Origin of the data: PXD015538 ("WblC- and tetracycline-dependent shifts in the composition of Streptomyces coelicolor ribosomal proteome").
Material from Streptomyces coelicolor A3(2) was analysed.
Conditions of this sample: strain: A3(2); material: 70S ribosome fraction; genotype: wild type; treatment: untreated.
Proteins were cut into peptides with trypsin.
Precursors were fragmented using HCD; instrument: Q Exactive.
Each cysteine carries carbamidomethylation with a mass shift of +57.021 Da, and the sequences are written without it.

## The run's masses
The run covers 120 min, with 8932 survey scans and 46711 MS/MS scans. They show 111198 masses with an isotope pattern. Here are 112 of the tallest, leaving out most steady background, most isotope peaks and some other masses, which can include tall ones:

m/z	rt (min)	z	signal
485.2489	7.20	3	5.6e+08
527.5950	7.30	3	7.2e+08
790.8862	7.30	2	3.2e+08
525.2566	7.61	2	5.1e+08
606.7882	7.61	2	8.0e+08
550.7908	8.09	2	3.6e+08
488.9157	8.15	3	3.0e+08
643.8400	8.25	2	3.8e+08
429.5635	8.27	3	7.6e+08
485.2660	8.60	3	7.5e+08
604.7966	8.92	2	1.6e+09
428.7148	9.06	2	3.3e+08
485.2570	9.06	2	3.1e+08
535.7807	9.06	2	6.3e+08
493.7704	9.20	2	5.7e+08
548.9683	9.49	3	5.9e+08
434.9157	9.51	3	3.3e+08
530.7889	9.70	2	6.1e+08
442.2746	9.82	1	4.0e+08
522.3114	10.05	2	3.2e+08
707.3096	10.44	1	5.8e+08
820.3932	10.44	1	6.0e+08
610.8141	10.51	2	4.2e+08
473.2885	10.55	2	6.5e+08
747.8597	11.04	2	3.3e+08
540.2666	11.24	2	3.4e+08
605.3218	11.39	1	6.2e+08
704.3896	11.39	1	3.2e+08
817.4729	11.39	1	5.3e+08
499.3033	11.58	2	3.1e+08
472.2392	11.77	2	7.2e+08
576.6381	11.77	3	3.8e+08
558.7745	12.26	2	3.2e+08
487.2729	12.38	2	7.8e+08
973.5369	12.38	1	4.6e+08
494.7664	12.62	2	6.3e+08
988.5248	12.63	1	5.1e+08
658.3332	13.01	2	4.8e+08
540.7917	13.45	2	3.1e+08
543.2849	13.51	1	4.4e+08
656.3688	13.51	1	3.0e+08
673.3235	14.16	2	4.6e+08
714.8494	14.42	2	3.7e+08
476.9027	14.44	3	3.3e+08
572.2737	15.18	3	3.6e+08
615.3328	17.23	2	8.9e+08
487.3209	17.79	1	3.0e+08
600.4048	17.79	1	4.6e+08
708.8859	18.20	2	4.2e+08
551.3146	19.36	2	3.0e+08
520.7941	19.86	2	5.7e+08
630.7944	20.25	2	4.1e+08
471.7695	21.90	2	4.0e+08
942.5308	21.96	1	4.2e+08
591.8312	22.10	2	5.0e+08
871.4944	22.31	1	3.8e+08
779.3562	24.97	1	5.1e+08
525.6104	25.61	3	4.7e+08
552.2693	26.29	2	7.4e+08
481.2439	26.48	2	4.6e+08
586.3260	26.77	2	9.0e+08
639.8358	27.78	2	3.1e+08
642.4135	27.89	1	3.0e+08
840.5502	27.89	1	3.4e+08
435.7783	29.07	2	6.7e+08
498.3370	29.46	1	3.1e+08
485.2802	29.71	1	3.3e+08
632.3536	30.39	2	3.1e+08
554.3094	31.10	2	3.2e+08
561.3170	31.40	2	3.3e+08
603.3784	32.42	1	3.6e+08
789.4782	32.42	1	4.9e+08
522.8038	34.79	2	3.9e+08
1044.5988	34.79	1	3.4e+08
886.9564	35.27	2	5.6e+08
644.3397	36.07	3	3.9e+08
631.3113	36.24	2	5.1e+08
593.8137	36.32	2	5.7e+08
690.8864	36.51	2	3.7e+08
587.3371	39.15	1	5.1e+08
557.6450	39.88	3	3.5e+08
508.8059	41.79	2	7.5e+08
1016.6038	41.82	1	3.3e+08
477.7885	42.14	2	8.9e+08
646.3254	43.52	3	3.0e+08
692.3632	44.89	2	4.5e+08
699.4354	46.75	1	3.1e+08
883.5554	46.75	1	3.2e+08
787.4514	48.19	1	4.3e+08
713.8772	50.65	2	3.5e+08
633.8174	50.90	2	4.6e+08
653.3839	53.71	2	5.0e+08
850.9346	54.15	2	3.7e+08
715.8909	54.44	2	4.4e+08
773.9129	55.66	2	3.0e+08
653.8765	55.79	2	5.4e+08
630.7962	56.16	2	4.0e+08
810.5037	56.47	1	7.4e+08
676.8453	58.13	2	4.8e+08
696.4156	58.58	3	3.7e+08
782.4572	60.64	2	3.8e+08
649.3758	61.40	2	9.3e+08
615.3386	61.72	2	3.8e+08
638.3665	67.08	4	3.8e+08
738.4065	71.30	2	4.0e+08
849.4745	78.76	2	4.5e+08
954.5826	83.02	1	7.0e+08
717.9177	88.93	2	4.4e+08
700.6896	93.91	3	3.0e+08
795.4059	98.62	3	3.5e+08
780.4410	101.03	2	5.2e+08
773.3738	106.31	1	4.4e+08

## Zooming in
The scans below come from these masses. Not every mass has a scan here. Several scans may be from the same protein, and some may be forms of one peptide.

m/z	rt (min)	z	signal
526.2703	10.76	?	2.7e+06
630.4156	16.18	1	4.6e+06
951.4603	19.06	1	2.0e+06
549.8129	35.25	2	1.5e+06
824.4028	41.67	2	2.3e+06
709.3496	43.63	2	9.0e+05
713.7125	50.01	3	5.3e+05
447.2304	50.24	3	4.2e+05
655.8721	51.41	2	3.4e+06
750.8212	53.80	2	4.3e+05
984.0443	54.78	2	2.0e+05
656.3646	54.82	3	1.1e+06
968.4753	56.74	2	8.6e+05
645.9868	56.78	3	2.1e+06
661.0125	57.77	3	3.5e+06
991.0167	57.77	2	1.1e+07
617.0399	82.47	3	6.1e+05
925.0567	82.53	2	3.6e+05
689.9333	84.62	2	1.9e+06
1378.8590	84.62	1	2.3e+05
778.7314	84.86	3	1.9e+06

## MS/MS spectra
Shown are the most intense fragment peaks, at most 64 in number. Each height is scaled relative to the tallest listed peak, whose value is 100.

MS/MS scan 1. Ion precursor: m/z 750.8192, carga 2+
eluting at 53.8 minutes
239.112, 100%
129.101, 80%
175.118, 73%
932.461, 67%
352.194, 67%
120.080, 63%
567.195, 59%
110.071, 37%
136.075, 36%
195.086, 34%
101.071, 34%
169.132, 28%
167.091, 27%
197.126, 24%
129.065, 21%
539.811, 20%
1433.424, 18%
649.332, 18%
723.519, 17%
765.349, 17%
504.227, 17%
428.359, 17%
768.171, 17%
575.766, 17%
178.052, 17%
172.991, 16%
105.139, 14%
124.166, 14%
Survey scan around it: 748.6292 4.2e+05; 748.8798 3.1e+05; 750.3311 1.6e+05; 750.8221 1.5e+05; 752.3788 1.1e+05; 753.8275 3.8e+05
Peak labels: no ion series assigned
Top hit: none found

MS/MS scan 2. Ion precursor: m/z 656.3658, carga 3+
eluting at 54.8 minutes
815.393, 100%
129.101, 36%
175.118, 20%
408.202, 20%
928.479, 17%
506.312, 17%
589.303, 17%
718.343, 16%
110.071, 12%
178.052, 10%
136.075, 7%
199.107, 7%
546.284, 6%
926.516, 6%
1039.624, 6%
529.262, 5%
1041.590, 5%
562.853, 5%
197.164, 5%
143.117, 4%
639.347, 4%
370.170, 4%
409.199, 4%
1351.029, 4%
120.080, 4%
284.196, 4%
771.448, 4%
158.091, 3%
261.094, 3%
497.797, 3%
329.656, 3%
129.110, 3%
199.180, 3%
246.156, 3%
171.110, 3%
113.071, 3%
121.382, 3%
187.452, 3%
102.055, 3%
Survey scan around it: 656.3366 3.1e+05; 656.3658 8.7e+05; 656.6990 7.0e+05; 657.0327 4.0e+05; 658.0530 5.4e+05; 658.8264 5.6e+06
Peak labels:
m/z 175.12: y1+ +R
m/z 246.16: y2+ +A
m/z 589.30: y5+ +NQT
m/z 718.34: y6+ +E
m/z 815.39: y7+ +P
m/z 408.20: y7++
m/z 928.48: y8+ +L
m/z 529.26: b5+
m/z 926.52: b9+
m/z 1039.62: b10+ +L
m/z 158.09: y1-NH3+
m/z 639.35: b6-H2O+
m/z 143.12: int. GL-CO
m/z 171.11: int. GL
m/z 284.20: int. GLL
m/z 102.06: E immonium
Top hit: KGDDIKVGLLLPENQTAR
Chance of being right: 90%

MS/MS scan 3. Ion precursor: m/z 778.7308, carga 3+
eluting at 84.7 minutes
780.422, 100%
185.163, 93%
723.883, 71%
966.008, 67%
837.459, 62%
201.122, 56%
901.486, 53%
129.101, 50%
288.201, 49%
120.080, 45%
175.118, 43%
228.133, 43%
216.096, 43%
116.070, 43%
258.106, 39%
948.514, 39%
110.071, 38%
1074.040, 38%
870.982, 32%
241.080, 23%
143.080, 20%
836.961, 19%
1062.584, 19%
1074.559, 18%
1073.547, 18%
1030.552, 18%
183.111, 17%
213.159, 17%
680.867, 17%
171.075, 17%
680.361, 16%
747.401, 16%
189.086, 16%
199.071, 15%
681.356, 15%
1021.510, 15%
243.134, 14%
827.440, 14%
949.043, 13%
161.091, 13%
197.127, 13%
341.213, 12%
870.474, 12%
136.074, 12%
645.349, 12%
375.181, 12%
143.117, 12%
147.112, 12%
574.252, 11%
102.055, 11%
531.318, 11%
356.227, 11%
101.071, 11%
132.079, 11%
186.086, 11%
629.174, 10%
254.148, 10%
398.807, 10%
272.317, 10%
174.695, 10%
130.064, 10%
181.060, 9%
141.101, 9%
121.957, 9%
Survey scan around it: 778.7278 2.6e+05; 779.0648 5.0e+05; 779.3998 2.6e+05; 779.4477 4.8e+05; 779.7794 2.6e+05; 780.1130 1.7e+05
Peak labels:
m/z 175.12: y1+ +R
m/z 1074.56: y10+
m/z 680.36: y13++ +AIT
m/z 723.88: y14++ +S
m/z 780.42: y15++ +I
m/z 836.96: y16++ +I
m/z 901.49: y17++ +E
m/z 966.01: y18++ +E
m/z 1073.55: y20++ +SQ
m/z 189.09: b2+ +ST
m/z 827.44: y7-H2O+
m/z 171.08: b2-H2O+
m/z 258.11: b3-H2O+
m/z 161.09: a2+
m/z 101.07: Q immonium
m/z 102.06: E immonium
m/z 680.87: y13++ M+1
m/z 1074.04: y20++ M+1
Top hit: STSQEEIISAITGATENAVTRR
Chance of being right: 90%

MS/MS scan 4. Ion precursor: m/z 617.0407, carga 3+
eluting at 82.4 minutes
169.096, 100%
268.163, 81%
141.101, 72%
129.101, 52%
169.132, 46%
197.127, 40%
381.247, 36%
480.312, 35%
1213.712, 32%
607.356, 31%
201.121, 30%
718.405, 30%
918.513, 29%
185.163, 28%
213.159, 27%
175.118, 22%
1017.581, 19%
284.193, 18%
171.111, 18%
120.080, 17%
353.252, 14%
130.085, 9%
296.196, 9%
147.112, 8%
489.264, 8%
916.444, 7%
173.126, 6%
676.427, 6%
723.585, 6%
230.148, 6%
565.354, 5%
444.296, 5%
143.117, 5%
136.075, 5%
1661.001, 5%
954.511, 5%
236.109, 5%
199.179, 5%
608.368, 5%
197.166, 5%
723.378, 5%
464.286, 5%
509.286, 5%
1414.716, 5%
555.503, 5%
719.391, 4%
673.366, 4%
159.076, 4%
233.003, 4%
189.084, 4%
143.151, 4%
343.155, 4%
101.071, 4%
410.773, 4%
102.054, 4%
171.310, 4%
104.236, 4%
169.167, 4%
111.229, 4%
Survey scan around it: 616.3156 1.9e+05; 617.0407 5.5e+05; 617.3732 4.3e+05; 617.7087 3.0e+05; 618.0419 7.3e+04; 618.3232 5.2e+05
Peak labels:
m/z 147.11: y1+ +K
m/z 489.26: y4+ +DNI
m/z 718.41: y6+ +TK
m/z 918.51: y8+ +SL
m/z 1017.58: y9+ +V
m/z 1213.71: y11+ +PV
m/z 607.36: y11++
m/z 130.09: y1-NH3+
m/z 129.10: a2+
m/z 268.16: int. VPA
m/z 284.19: int. AVI
m/z 296.20: int. VPV
m/z 381.25: int. PAVI
m/z 480.31: int. PAVIV
Top hit: GVPAVIVPVVSLTKDNIK
Chance of being right: 90%

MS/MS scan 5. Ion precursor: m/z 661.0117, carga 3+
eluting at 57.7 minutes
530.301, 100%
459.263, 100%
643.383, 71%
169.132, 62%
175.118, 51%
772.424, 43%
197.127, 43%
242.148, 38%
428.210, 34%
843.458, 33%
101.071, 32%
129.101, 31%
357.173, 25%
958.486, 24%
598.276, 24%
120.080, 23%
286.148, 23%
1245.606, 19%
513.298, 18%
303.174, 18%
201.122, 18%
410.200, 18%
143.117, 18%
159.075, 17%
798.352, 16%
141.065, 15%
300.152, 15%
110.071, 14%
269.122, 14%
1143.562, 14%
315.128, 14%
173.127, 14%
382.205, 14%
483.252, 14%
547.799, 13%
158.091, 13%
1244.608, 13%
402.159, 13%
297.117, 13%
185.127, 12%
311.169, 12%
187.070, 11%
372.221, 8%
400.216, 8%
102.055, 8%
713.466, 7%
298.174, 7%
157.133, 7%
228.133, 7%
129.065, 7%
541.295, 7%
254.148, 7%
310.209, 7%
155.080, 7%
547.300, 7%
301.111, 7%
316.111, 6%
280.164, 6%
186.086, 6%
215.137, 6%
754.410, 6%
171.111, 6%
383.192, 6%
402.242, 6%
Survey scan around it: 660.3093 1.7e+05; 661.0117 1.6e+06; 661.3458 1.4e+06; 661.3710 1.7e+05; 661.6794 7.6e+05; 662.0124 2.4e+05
Peak labels:
m/z 175.12: y1+ +R
m/z 303.17: y2+ +Q
m/z 402.24: y3+ +V
m/z 459.26: y4+ +G
m/z 530.30: y5+ +A
m/z 643.38: y6+ +L
m/z 772.42: y7+ +E
m/z 843.46: y8+ +A
m/z 958.49: y9+ +D
m/z 1143.56: y11+ +GQ
m/z 1244.61: y12+ +T
m/z 129.07: b2+ +AG
m/z 242.15: b3+ +I
m/z 428.21: b5+ +AD
m/z 541.30: b6+ +I
m/z 158.09: y1-NH3+
m/z 286.15: y2-NH3+
m/z 754.41: y7-H2O+
m/z 410.20: b5-H2O+
m/z 101.07: a2+
m/z 400.22: a5+
m/z 513.30: a6+
m/z 141.07: int. TG-H2O
m/z 143.12: int. GI-CO
m/z 157.13: int. IA-CO
m/z 159.08: int. TG
m/z 169.13: int. PV-CO
m/z 171.11: int. GI
m/z 173.13: int. VT-CO
m/z 185.13: int. IA
m/z 186.09: int. GQ
m/z 187.07: int. AD
m/z 197.13: int. PV
m/z 201.12: int. VT
m/z 228.13: int. VQ
m/z 280.16: int. PVT-H2O
m/z 298.17: int. PVT
m/z 300.15: int. IAD
m/z 301.11: int. GQD
m/z 310.21: int. IPV
m/z 315.13: int. QDA
m/z 316.11: int. DAE
m/z 357.17: int. GIAD
m/z 402.16: int. TGQD
m/z 483.25: int. PVTGQ
m/z 598.28: int. PVTGQD
m/z 102.06: E immonium
m/z 1245.61: y12+ M+1
Top hit: AGIADIPVTGQDAELAGVQR
Chance of being right: 99%

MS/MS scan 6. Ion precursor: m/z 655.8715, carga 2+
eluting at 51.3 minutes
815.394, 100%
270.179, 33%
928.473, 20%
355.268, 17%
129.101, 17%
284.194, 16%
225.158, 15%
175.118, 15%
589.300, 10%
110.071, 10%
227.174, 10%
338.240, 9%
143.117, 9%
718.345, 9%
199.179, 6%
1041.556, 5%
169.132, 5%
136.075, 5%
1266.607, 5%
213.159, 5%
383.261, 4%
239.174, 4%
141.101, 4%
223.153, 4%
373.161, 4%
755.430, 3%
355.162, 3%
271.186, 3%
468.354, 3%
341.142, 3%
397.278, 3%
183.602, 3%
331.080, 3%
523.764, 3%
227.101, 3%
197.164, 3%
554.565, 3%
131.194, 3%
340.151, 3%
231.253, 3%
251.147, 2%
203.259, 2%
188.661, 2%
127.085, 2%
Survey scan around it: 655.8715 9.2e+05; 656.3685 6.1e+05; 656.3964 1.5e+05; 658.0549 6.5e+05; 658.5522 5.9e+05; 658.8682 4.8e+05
Relative to scan 2, the neutral mass is about 656.35 Da lighter. Shared peaks include that scan's y1+, y5+, y6+, y7+ and y8+.
Peak labels:
m/z 175.12: y1+ +R
m/z 589.30: y5+
m/z 718.35: y6+ +E
m/z 815.39: y7+ +P
m/z 928.47: y8+ +L
m/z 1041.56: y9+ +L
m/z 270.18: b3+ +VGL
m/z 383.26: b4+ +L
m/z 129.10: a2+
m/z 355.27: a4+
m/z 199.18: int. LL-CO
m/z 227.10: int. PE
m/z 227.17: int. LL
m/z 284.19: int. GLL
m/z 341.14: int. PEN
m/z 397.28: int. GLLL
Top hit: VGLLLPENQTAR
Chance of being right: 99%

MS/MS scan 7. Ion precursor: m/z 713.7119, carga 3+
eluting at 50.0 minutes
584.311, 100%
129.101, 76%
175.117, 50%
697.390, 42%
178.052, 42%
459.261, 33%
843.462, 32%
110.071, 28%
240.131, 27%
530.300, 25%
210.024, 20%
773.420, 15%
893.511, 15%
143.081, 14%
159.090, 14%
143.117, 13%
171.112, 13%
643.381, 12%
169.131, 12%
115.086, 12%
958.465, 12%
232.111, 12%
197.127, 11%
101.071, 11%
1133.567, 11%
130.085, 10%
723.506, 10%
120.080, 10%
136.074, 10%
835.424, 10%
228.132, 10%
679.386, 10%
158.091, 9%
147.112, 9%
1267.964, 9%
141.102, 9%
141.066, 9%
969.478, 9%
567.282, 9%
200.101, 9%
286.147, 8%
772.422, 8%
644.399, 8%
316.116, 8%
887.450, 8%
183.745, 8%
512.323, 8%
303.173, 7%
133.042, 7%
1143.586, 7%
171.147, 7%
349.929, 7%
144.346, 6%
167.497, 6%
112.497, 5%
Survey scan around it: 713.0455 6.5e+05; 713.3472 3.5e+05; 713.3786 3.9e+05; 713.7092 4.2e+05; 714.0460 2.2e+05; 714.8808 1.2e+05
Peak labels:
m/z 175.12: y1+ +R
m/z 303.17: y2+ +Q
m/z 459.26: y4+ +GV
m/z 530.30: y5+ +A
m/z 643.38: y6+ +L
m/z 772.42: y7+ +E
m/z 843.46: y8+ +A
m/z 584.31: b6+
m/z 697.39: b7+ +I
m/z 893.51: b9+ +PV
m/z 158.09: y1-NH3+
m/z 286.15: y2-NH3+
m/z 567.28: b6-NH3+
m/z 679.39: b7-H2O+
m/z 143.12: int. GI-CO
m/z 169.13: int. PV-CO
m/z 171.11: int. GI
m/z 197.13: int. PV
m/z 228.13: int. VQ
m/z 101.07: Q immonium
m/z 773.42: y7+ M+1
Top hit: RAGIADIPVTGQDAELAGVQR as its M+2 isotope
Chance of being right: 85%
Other candidates: RAGIADIPVTGQ[+0.9840]DAELAGVQR as its M+1 isotope 10%
Deamidation and a 13C precursor both add about 1 Da.

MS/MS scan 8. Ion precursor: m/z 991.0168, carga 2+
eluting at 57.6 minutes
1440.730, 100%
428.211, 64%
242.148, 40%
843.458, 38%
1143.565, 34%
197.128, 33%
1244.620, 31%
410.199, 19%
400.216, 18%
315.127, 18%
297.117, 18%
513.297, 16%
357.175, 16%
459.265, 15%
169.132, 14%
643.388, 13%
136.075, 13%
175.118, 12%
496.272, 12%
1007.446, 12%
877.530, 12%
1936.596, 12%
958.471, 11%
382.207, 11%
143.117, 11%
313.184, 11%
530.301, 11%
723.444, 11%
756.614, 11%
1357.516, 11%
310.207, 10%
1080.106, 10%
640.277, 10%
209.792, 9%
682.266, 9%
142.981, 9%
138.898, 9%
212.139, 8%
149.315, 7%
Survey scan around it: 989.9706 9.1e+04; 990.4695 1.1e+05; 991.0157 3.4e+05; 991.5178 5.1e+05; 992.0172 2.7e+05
The same neutral mass as scan 5, at another charge and at about the same time. The peaks in common include that scan's b5+, y1+, y4+, y5+, y6+, y8+, y11+ and y12+.
Peak labels:
m/z 175.12: y1+ +R
m/z 459.27: y4+ +GVQ
m/z 530.30: y5+ +A
m/z 643.39: y6+ +L
m/z 843.46: y8+ +AE
m/z 1143.57: y11+ +GQD
m/z 1244.62: y12+ +T
m/z 1440.73: y14+ +PV
m/z 242.15: b3+ +AGI
m/z 313.18: b4+ +A
m/z 428.21: b5+ +D
m/z 410.20: b5-H2O+
m/z 400.22: a5+
m/z 169.13: int. PV-CO
m/z 197.13: int. PV
m/z 315.13: int. QDA
m/z 357.18: int. GIAD
Top hit: AGIADIPVTGQDAELAGVQR
Chance of being right: 99%

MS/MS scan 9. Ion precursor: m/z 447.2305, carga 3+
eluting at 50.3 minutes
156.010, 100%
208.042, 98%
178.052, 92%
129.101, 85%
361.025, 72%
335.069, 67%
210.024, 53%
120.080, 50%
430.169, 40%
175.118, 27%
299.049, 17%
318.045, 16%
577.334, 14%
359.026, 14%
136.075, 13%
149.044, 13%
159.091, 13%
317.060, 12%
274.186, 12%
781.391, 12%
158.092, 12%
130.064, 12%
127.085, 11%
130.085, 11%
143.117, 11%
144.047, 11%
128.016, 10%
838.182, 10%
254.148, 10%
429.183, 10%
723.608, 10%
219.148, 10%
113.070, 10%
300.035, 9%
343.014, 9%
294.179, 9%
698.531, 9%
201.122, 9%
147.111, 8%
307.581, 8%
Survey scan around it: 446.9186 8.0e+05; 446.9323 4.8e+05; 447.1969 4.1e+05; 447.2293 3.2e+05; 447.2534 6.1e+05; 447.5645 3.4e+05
Peak labels: no ion series assigned
Top hit: unassigned

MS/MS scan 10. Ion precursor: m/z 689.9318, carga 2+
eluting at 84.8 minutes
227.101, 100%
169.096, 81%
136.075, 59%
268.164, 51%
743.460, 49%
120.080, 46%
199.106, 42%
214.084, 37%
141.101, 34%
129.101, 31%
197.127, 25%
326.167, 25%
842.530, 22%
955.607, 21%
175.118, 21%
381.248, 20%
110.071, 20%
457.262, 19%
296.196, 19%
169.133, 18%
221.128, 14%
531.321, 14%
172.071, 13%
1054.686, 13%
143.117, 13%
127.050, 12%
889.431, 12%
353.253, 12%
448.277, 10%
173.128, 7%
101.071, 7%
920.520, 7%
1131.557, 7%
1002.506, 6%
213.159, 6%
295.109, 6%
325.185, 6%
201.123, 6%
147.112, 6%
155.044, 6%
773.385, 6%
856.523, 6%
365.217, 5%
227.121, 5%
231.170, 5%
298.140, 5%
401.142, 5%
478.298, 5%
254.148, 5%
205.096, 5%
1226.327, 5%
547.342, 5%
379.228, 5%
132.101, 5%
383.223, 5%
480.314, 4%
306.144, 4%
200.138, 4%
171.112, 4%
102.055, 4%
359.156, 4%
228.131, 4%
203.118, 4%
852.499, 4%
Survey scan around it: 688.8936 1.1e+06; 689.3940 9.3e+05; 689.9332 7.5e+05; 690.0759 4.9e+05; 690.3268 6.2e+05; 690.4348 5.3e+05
Relative to scan 4, the neutral mass is about 470.25 Da lighter. Shared peaks include scan 4's y1+. Shifted by that mass: scan 4's y9+ to 547.34 (y5+ here), y11+ to 743.46 (y7+ here).
Peak labels:
m/z 147.11: y1+ +K
m/z 448.28: y4+ +SLT
m/z 547.34: y5+ +V
m/z 743.46: y7+ +PV
m/z 842.53: y8+ +V
m/z 955.61: y9+ +I
m/z 1054.69: y10+ +V
m/z 254.15: b3+ +GVP
m/z 325.19: b4+ +A
m/z 129.10: a2+
Top hit: GVPAVIVPVVSLTK
Chance of being right: 99%

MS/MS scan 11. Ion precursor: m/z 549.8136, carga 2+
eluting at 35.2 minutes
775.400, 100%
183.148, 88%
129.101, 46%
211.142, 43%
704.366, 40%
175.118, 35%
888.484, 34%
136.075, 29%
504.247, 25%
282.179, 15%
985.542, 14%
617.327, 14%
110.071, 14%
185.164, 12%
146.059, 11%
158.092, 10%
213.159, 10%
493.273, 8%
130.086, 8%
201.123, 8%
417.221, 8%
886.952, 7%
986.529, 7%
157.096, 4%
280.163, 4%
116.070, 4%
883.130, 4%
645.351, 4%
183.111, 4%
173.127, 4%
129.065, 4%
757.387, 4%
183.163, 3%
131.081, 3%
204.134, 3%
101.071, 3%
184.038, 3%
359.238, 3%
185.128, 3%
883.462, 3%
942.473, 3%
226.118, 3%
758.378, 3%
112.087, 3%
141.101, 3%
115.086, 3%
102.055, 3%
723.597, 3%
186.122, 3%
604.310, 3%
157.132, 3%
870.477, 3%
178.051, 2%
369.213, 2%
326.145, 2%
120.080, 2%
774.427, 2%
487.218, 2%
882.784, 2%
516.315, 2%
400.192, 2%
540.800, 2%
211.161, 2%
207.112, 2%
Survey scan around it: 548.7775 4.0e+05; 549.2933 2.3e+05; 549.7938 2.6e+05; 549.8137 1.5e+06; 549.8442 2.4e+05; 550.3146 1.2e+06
Peak labels:
m/z 175.12: y1+ +R
m/z 417.22: y4+ +GGQ
m/z 504.25: y5+ +S
m/z 617.33: y6+ +L
m/z 704.37: y7+ +S
m/z 775.40: y8+ +A
m/z 888.48: y9+ +I
m/z 985.54: y10+ +P
m/z 493.27: y10++
m/z 211.14: b2+ +IP
m/z 158.09: y1-NH3+
m/z 400.19: y4-NH3+
m/z 487.22: y5-NH3+
m/z 757.39: y8-H2O+
m/z 758.38: y8-NH3+
m/z 870.48: y9-H2O+
m/z 183.15: a2+
m/z 540.80: parent-H2O++
m/z 157.13: int. IA-CO
m/z 173.13: int. SL-CO
m/z 183.11: int. SL-H2O
m/z 185.13: int. IA
m/z 201.12: int. SL
m/z 282.18: int. PIA
m/z 369.21: int. PIAS
m/z 101.07: Q immonium
m/z 112.09: R-NH3 immonium
Top hit: IPIASLSGGQR
Chance of being right: 99%

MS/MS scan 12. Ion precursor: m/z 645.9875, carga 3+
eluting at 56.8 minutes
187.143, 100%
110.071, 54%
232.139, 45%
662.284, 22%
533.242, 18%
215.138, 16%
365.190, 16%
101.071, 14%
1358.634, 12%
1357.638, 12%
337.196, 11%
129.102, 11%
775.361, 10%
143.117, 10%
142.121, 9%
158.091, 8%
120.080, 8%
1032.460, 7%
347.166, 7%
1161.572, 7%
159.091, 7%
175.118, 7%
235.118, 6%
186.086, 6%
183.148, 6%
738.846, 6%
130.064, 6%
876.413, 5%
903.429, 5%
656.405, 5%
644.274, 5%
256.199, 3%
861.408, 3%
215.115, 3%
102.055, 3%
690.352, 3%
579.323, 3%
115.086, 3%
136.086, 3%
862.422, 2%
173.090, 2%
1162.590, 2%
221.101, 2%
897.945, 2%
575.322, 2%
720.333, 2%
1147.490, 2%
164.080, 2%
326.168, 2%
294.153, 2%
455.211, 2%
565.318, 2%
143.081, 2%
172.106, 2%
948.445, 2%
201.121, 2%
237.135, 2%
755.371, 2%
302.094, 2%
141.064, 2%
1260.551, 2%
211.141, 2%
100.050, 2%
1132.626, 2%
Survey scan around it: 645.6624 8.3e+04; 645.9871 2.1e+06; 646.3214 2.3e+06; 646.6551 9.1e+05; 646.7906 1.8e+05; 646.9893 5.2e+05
Peak labels:
m/z 175.12: y1+ +R
m/z 232.14: y2+ +G
m/z 347.17: y3+ +D
m/z 533.24: y4+ +W
m/z 662.28: y5+ +E
m/z 775.36: y6+ +I
m/z 903.43: y8+ +GA
m/z 1032.46: y9+ +E
m/z 1147.49: y10+ +D
m/z 1357.64: y12+ +PI
m/z 861.41: y16++
m/z 215.14: b2+ +TI
m/z 579.32: b6+
m/z 1161.57: b12+
m/z 158.09: y1-NH3+
m/z 215.12: y2-NH3+
m/z 644.27: y5-H2O+
m/z 738.85: y13-H2O++
m/z 187.14: a2+
m/z 183.15: int. PI-CO
m/z 211.14: int. PI
m/z 235.12: int. HP
m/z 237.14: int. VH
m/z 294.15: int. GVH
m/z 302.09: int. DEG
m/z 326.17: int. PID
m/z 365.19: int. AGVH
m/z 455.21: int. PIDE
m/z 102.06: E immonium
m/z 110.07: H immonium
m/z 159.09: W immonium
m/z 1358.63: y12+ M+1
Top hit: TIAGVHPIDEGAIEWDGR
Chance of being right: 99%

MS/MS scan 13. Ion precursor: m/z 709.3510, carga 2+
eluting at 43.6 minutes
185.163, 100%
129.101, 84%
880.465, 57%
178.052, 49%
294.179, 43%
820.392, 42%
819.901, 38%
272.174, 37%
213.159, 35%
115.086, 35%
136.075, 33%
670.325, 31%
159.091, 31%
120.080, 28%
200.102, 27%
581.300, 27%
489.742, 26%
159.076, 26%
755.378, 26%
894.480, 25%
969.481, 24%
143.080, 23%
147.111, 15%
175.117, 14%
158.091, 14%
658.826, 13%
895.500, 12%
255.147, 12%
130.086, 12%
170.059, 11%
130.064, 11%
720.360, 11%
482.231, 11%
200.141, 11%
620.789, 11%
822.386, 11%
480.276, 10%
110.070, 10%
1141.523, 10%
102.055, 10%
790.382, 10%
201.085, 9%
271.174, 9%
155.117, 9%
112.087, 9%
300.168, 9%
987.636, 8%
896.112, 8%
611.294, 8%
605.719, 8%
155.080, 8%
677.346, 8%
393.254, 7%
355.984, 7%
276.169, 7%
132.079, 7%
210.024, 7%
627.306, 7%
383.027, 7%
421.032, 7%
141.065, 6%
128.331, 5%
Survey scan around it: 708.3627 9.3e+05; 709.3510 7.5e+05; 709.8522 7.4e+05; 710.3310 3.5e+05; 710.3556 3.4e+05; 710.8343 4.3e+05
Peak labels:
m/z 147.11: y1+ +K
m/z 294.18: y2+ +F
m/z 393.25: y3+ +V
m/z 480.28: y4+ +S
m/z 627.31: y5+ +M[+15.9949]
m/z 790.38: y6+ +Y
m/z 213.16: b2+ +IV
m/z 129.10: y1-H2O+
m/z 130.09: y1-NH3+
m/z 276.17: y2-H2O+
m/z 611.29: b6-NH3+
m/z 185.16: a2+
m/z 102.06: E immonium
m/z 120.08: F immonium
m/z 136.08: Y immonium
Top hit: IVTGEQYM[+15.9949]SVFK
Chance of being right: 95%

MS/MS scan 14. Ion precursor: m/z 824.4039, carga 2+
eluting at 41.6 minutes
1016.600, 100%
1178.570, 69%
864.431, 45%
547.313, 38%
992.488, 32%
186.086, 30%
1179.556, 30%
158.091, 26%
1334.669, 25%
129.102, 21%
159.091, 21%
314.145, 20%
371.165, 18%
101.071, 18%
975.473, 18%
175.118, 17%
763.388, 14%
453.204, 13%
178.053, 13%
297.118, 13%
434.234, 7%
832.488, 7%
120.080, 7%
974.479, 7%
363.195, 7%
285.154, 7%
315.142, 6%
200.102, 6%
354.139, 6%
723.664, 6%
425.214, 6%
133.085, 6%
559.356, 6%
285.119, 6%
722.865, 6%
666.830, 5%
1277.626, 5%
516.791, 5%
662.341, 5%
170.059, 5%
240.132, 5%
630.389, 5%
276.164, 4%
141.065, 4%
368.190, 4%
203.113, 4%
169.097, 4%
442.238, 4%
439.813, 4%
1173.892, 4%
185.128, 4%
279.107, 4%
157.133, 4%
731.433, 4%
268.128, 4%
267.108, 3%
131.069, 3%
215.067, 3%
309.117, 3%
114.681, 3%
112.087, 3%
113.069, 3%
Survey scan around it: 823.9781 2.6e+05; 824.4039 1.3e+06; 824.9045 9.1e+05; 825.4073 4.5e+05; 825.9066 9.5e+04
Peak labels:
m/z 175.12: y1+ +R
m/z 276.16: y2+ +T
m/z 363.20: y3+ +S
m/z 434.23: y4+ +A
m/z 547.31: y5+ +I
m/z 662.34: y6+ +D
m/z 763.39: y7+ +T
m/z 864.43: y8+ +T
m/z 992.49: y9+ +Q
m/z 1178.57: y10+ +W
m/z 1277.63: y11+ +V
m/z 1334.67: y12+ +G
m/z 186.09: b2+ +NA
m/z 314.15: b3+ +Q
m/z 371.17: b4+ +G
m/z 974.48: y9-H2O+
m/z 975.47: y9-NH3+
m/z 722.87: y13-H2O++
m/z 297.12: b3-NH3+
m/z 354.14: b4-NH3+
m/z 453.20: b5-NH3+
m/z 158.09: a2+
m/z 157.13: int. IA-CO
m/z 185.13: int. IA
m/z 200.10: int. AQ
m/z 285.15: int. QGV
m/z 315.14: int. WQ
m/z 101.07: Q immonium
m/z 112.09: R-NH3 immonium
m/z 159.09: W immonium
Top hit: NAQGVWQTTDIASTR
Chance of being right: 99%

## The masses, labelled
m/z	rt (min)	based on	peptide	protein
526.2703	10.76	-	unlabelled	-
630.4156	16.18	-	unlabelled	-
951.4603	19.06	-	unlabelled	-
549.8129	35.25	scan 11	IPIASLSGGQR	Probable ABC-transport system ATP binding protein (O50504)
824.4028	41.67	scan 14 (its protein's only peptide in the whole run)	NAQGVWQTTDIASTR	Lipoprotein (Q9KY80) (rests on one peptide)
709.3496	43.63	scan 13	IVTGEQYM[+15.9949]SVFK	Solute-binding protein (O50503)
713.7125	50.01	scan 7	RAGIADIPVTGQDAELAGVQR as its M+2 isotope	Solute-binding protein (O50503)
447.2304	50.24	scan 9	unlabelled	-
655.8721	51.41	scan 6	VGLLLPENQTAR	Solute-binding protein (O50503)
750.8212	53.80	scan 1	unlabelled	-
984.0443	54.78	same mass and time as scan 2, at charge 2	KGDDIKVGLLLPENQTAR	Solute-binding protein (O50503)
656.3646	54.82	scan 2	KGDDIKVGLLLPENQTAR	Solute-binding protein (O50503)
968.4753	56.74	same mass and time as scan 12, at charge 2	TIAGVHPIDEGAIEWDGR	Probable ABC-transport system ATP binding protein (O50504)
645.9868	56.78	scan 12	TIAGVHPIDEGAIEWDGR	Probable ABC-transport system ATP binding protein (O50504)
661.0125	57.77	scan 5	AGIADIPVTGQDAELAGVQR	Solute-binding protein (O50503)
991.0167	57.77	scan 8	AGIADIPVTGQDAELAGVQR	Solute-binding protein (O50503)
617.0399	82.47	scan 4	GVPAVIVPVVSLTKDNIK	Solute-binding protein (O50503)
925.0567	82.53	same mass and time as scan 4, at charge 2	GVPAVIVPVVSLTKDNIK	Solute-binding protein (O50503)
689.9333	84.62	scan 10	GVPAVIVPVVSLTK	Solute-binding protein (O50503)
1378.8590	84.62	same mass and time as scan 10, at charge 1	GVPAVIVPVVSLTK	Solute-binding protein (O50503)
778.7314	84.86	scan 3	STSQEEIISAITGATENAVTRR	Probable ABC-transport system ATP binding protein (O50504)

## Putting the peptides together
- Scans 2, 4, 5, 6, 7, 8, 10 and 13: 7 peptides of Solute-binding protein (SCO6009, O50503). These scans cover residues 43-60, 256-288 and 325-342 of its 371 residues.
- Scans 3, 11 and 12: 3 peptides of Probable ABC-transport system ATP binding protein (SCO6010, O50504). These scans cover residues 51-68, 139-149 and 229-250 of its 260 residues.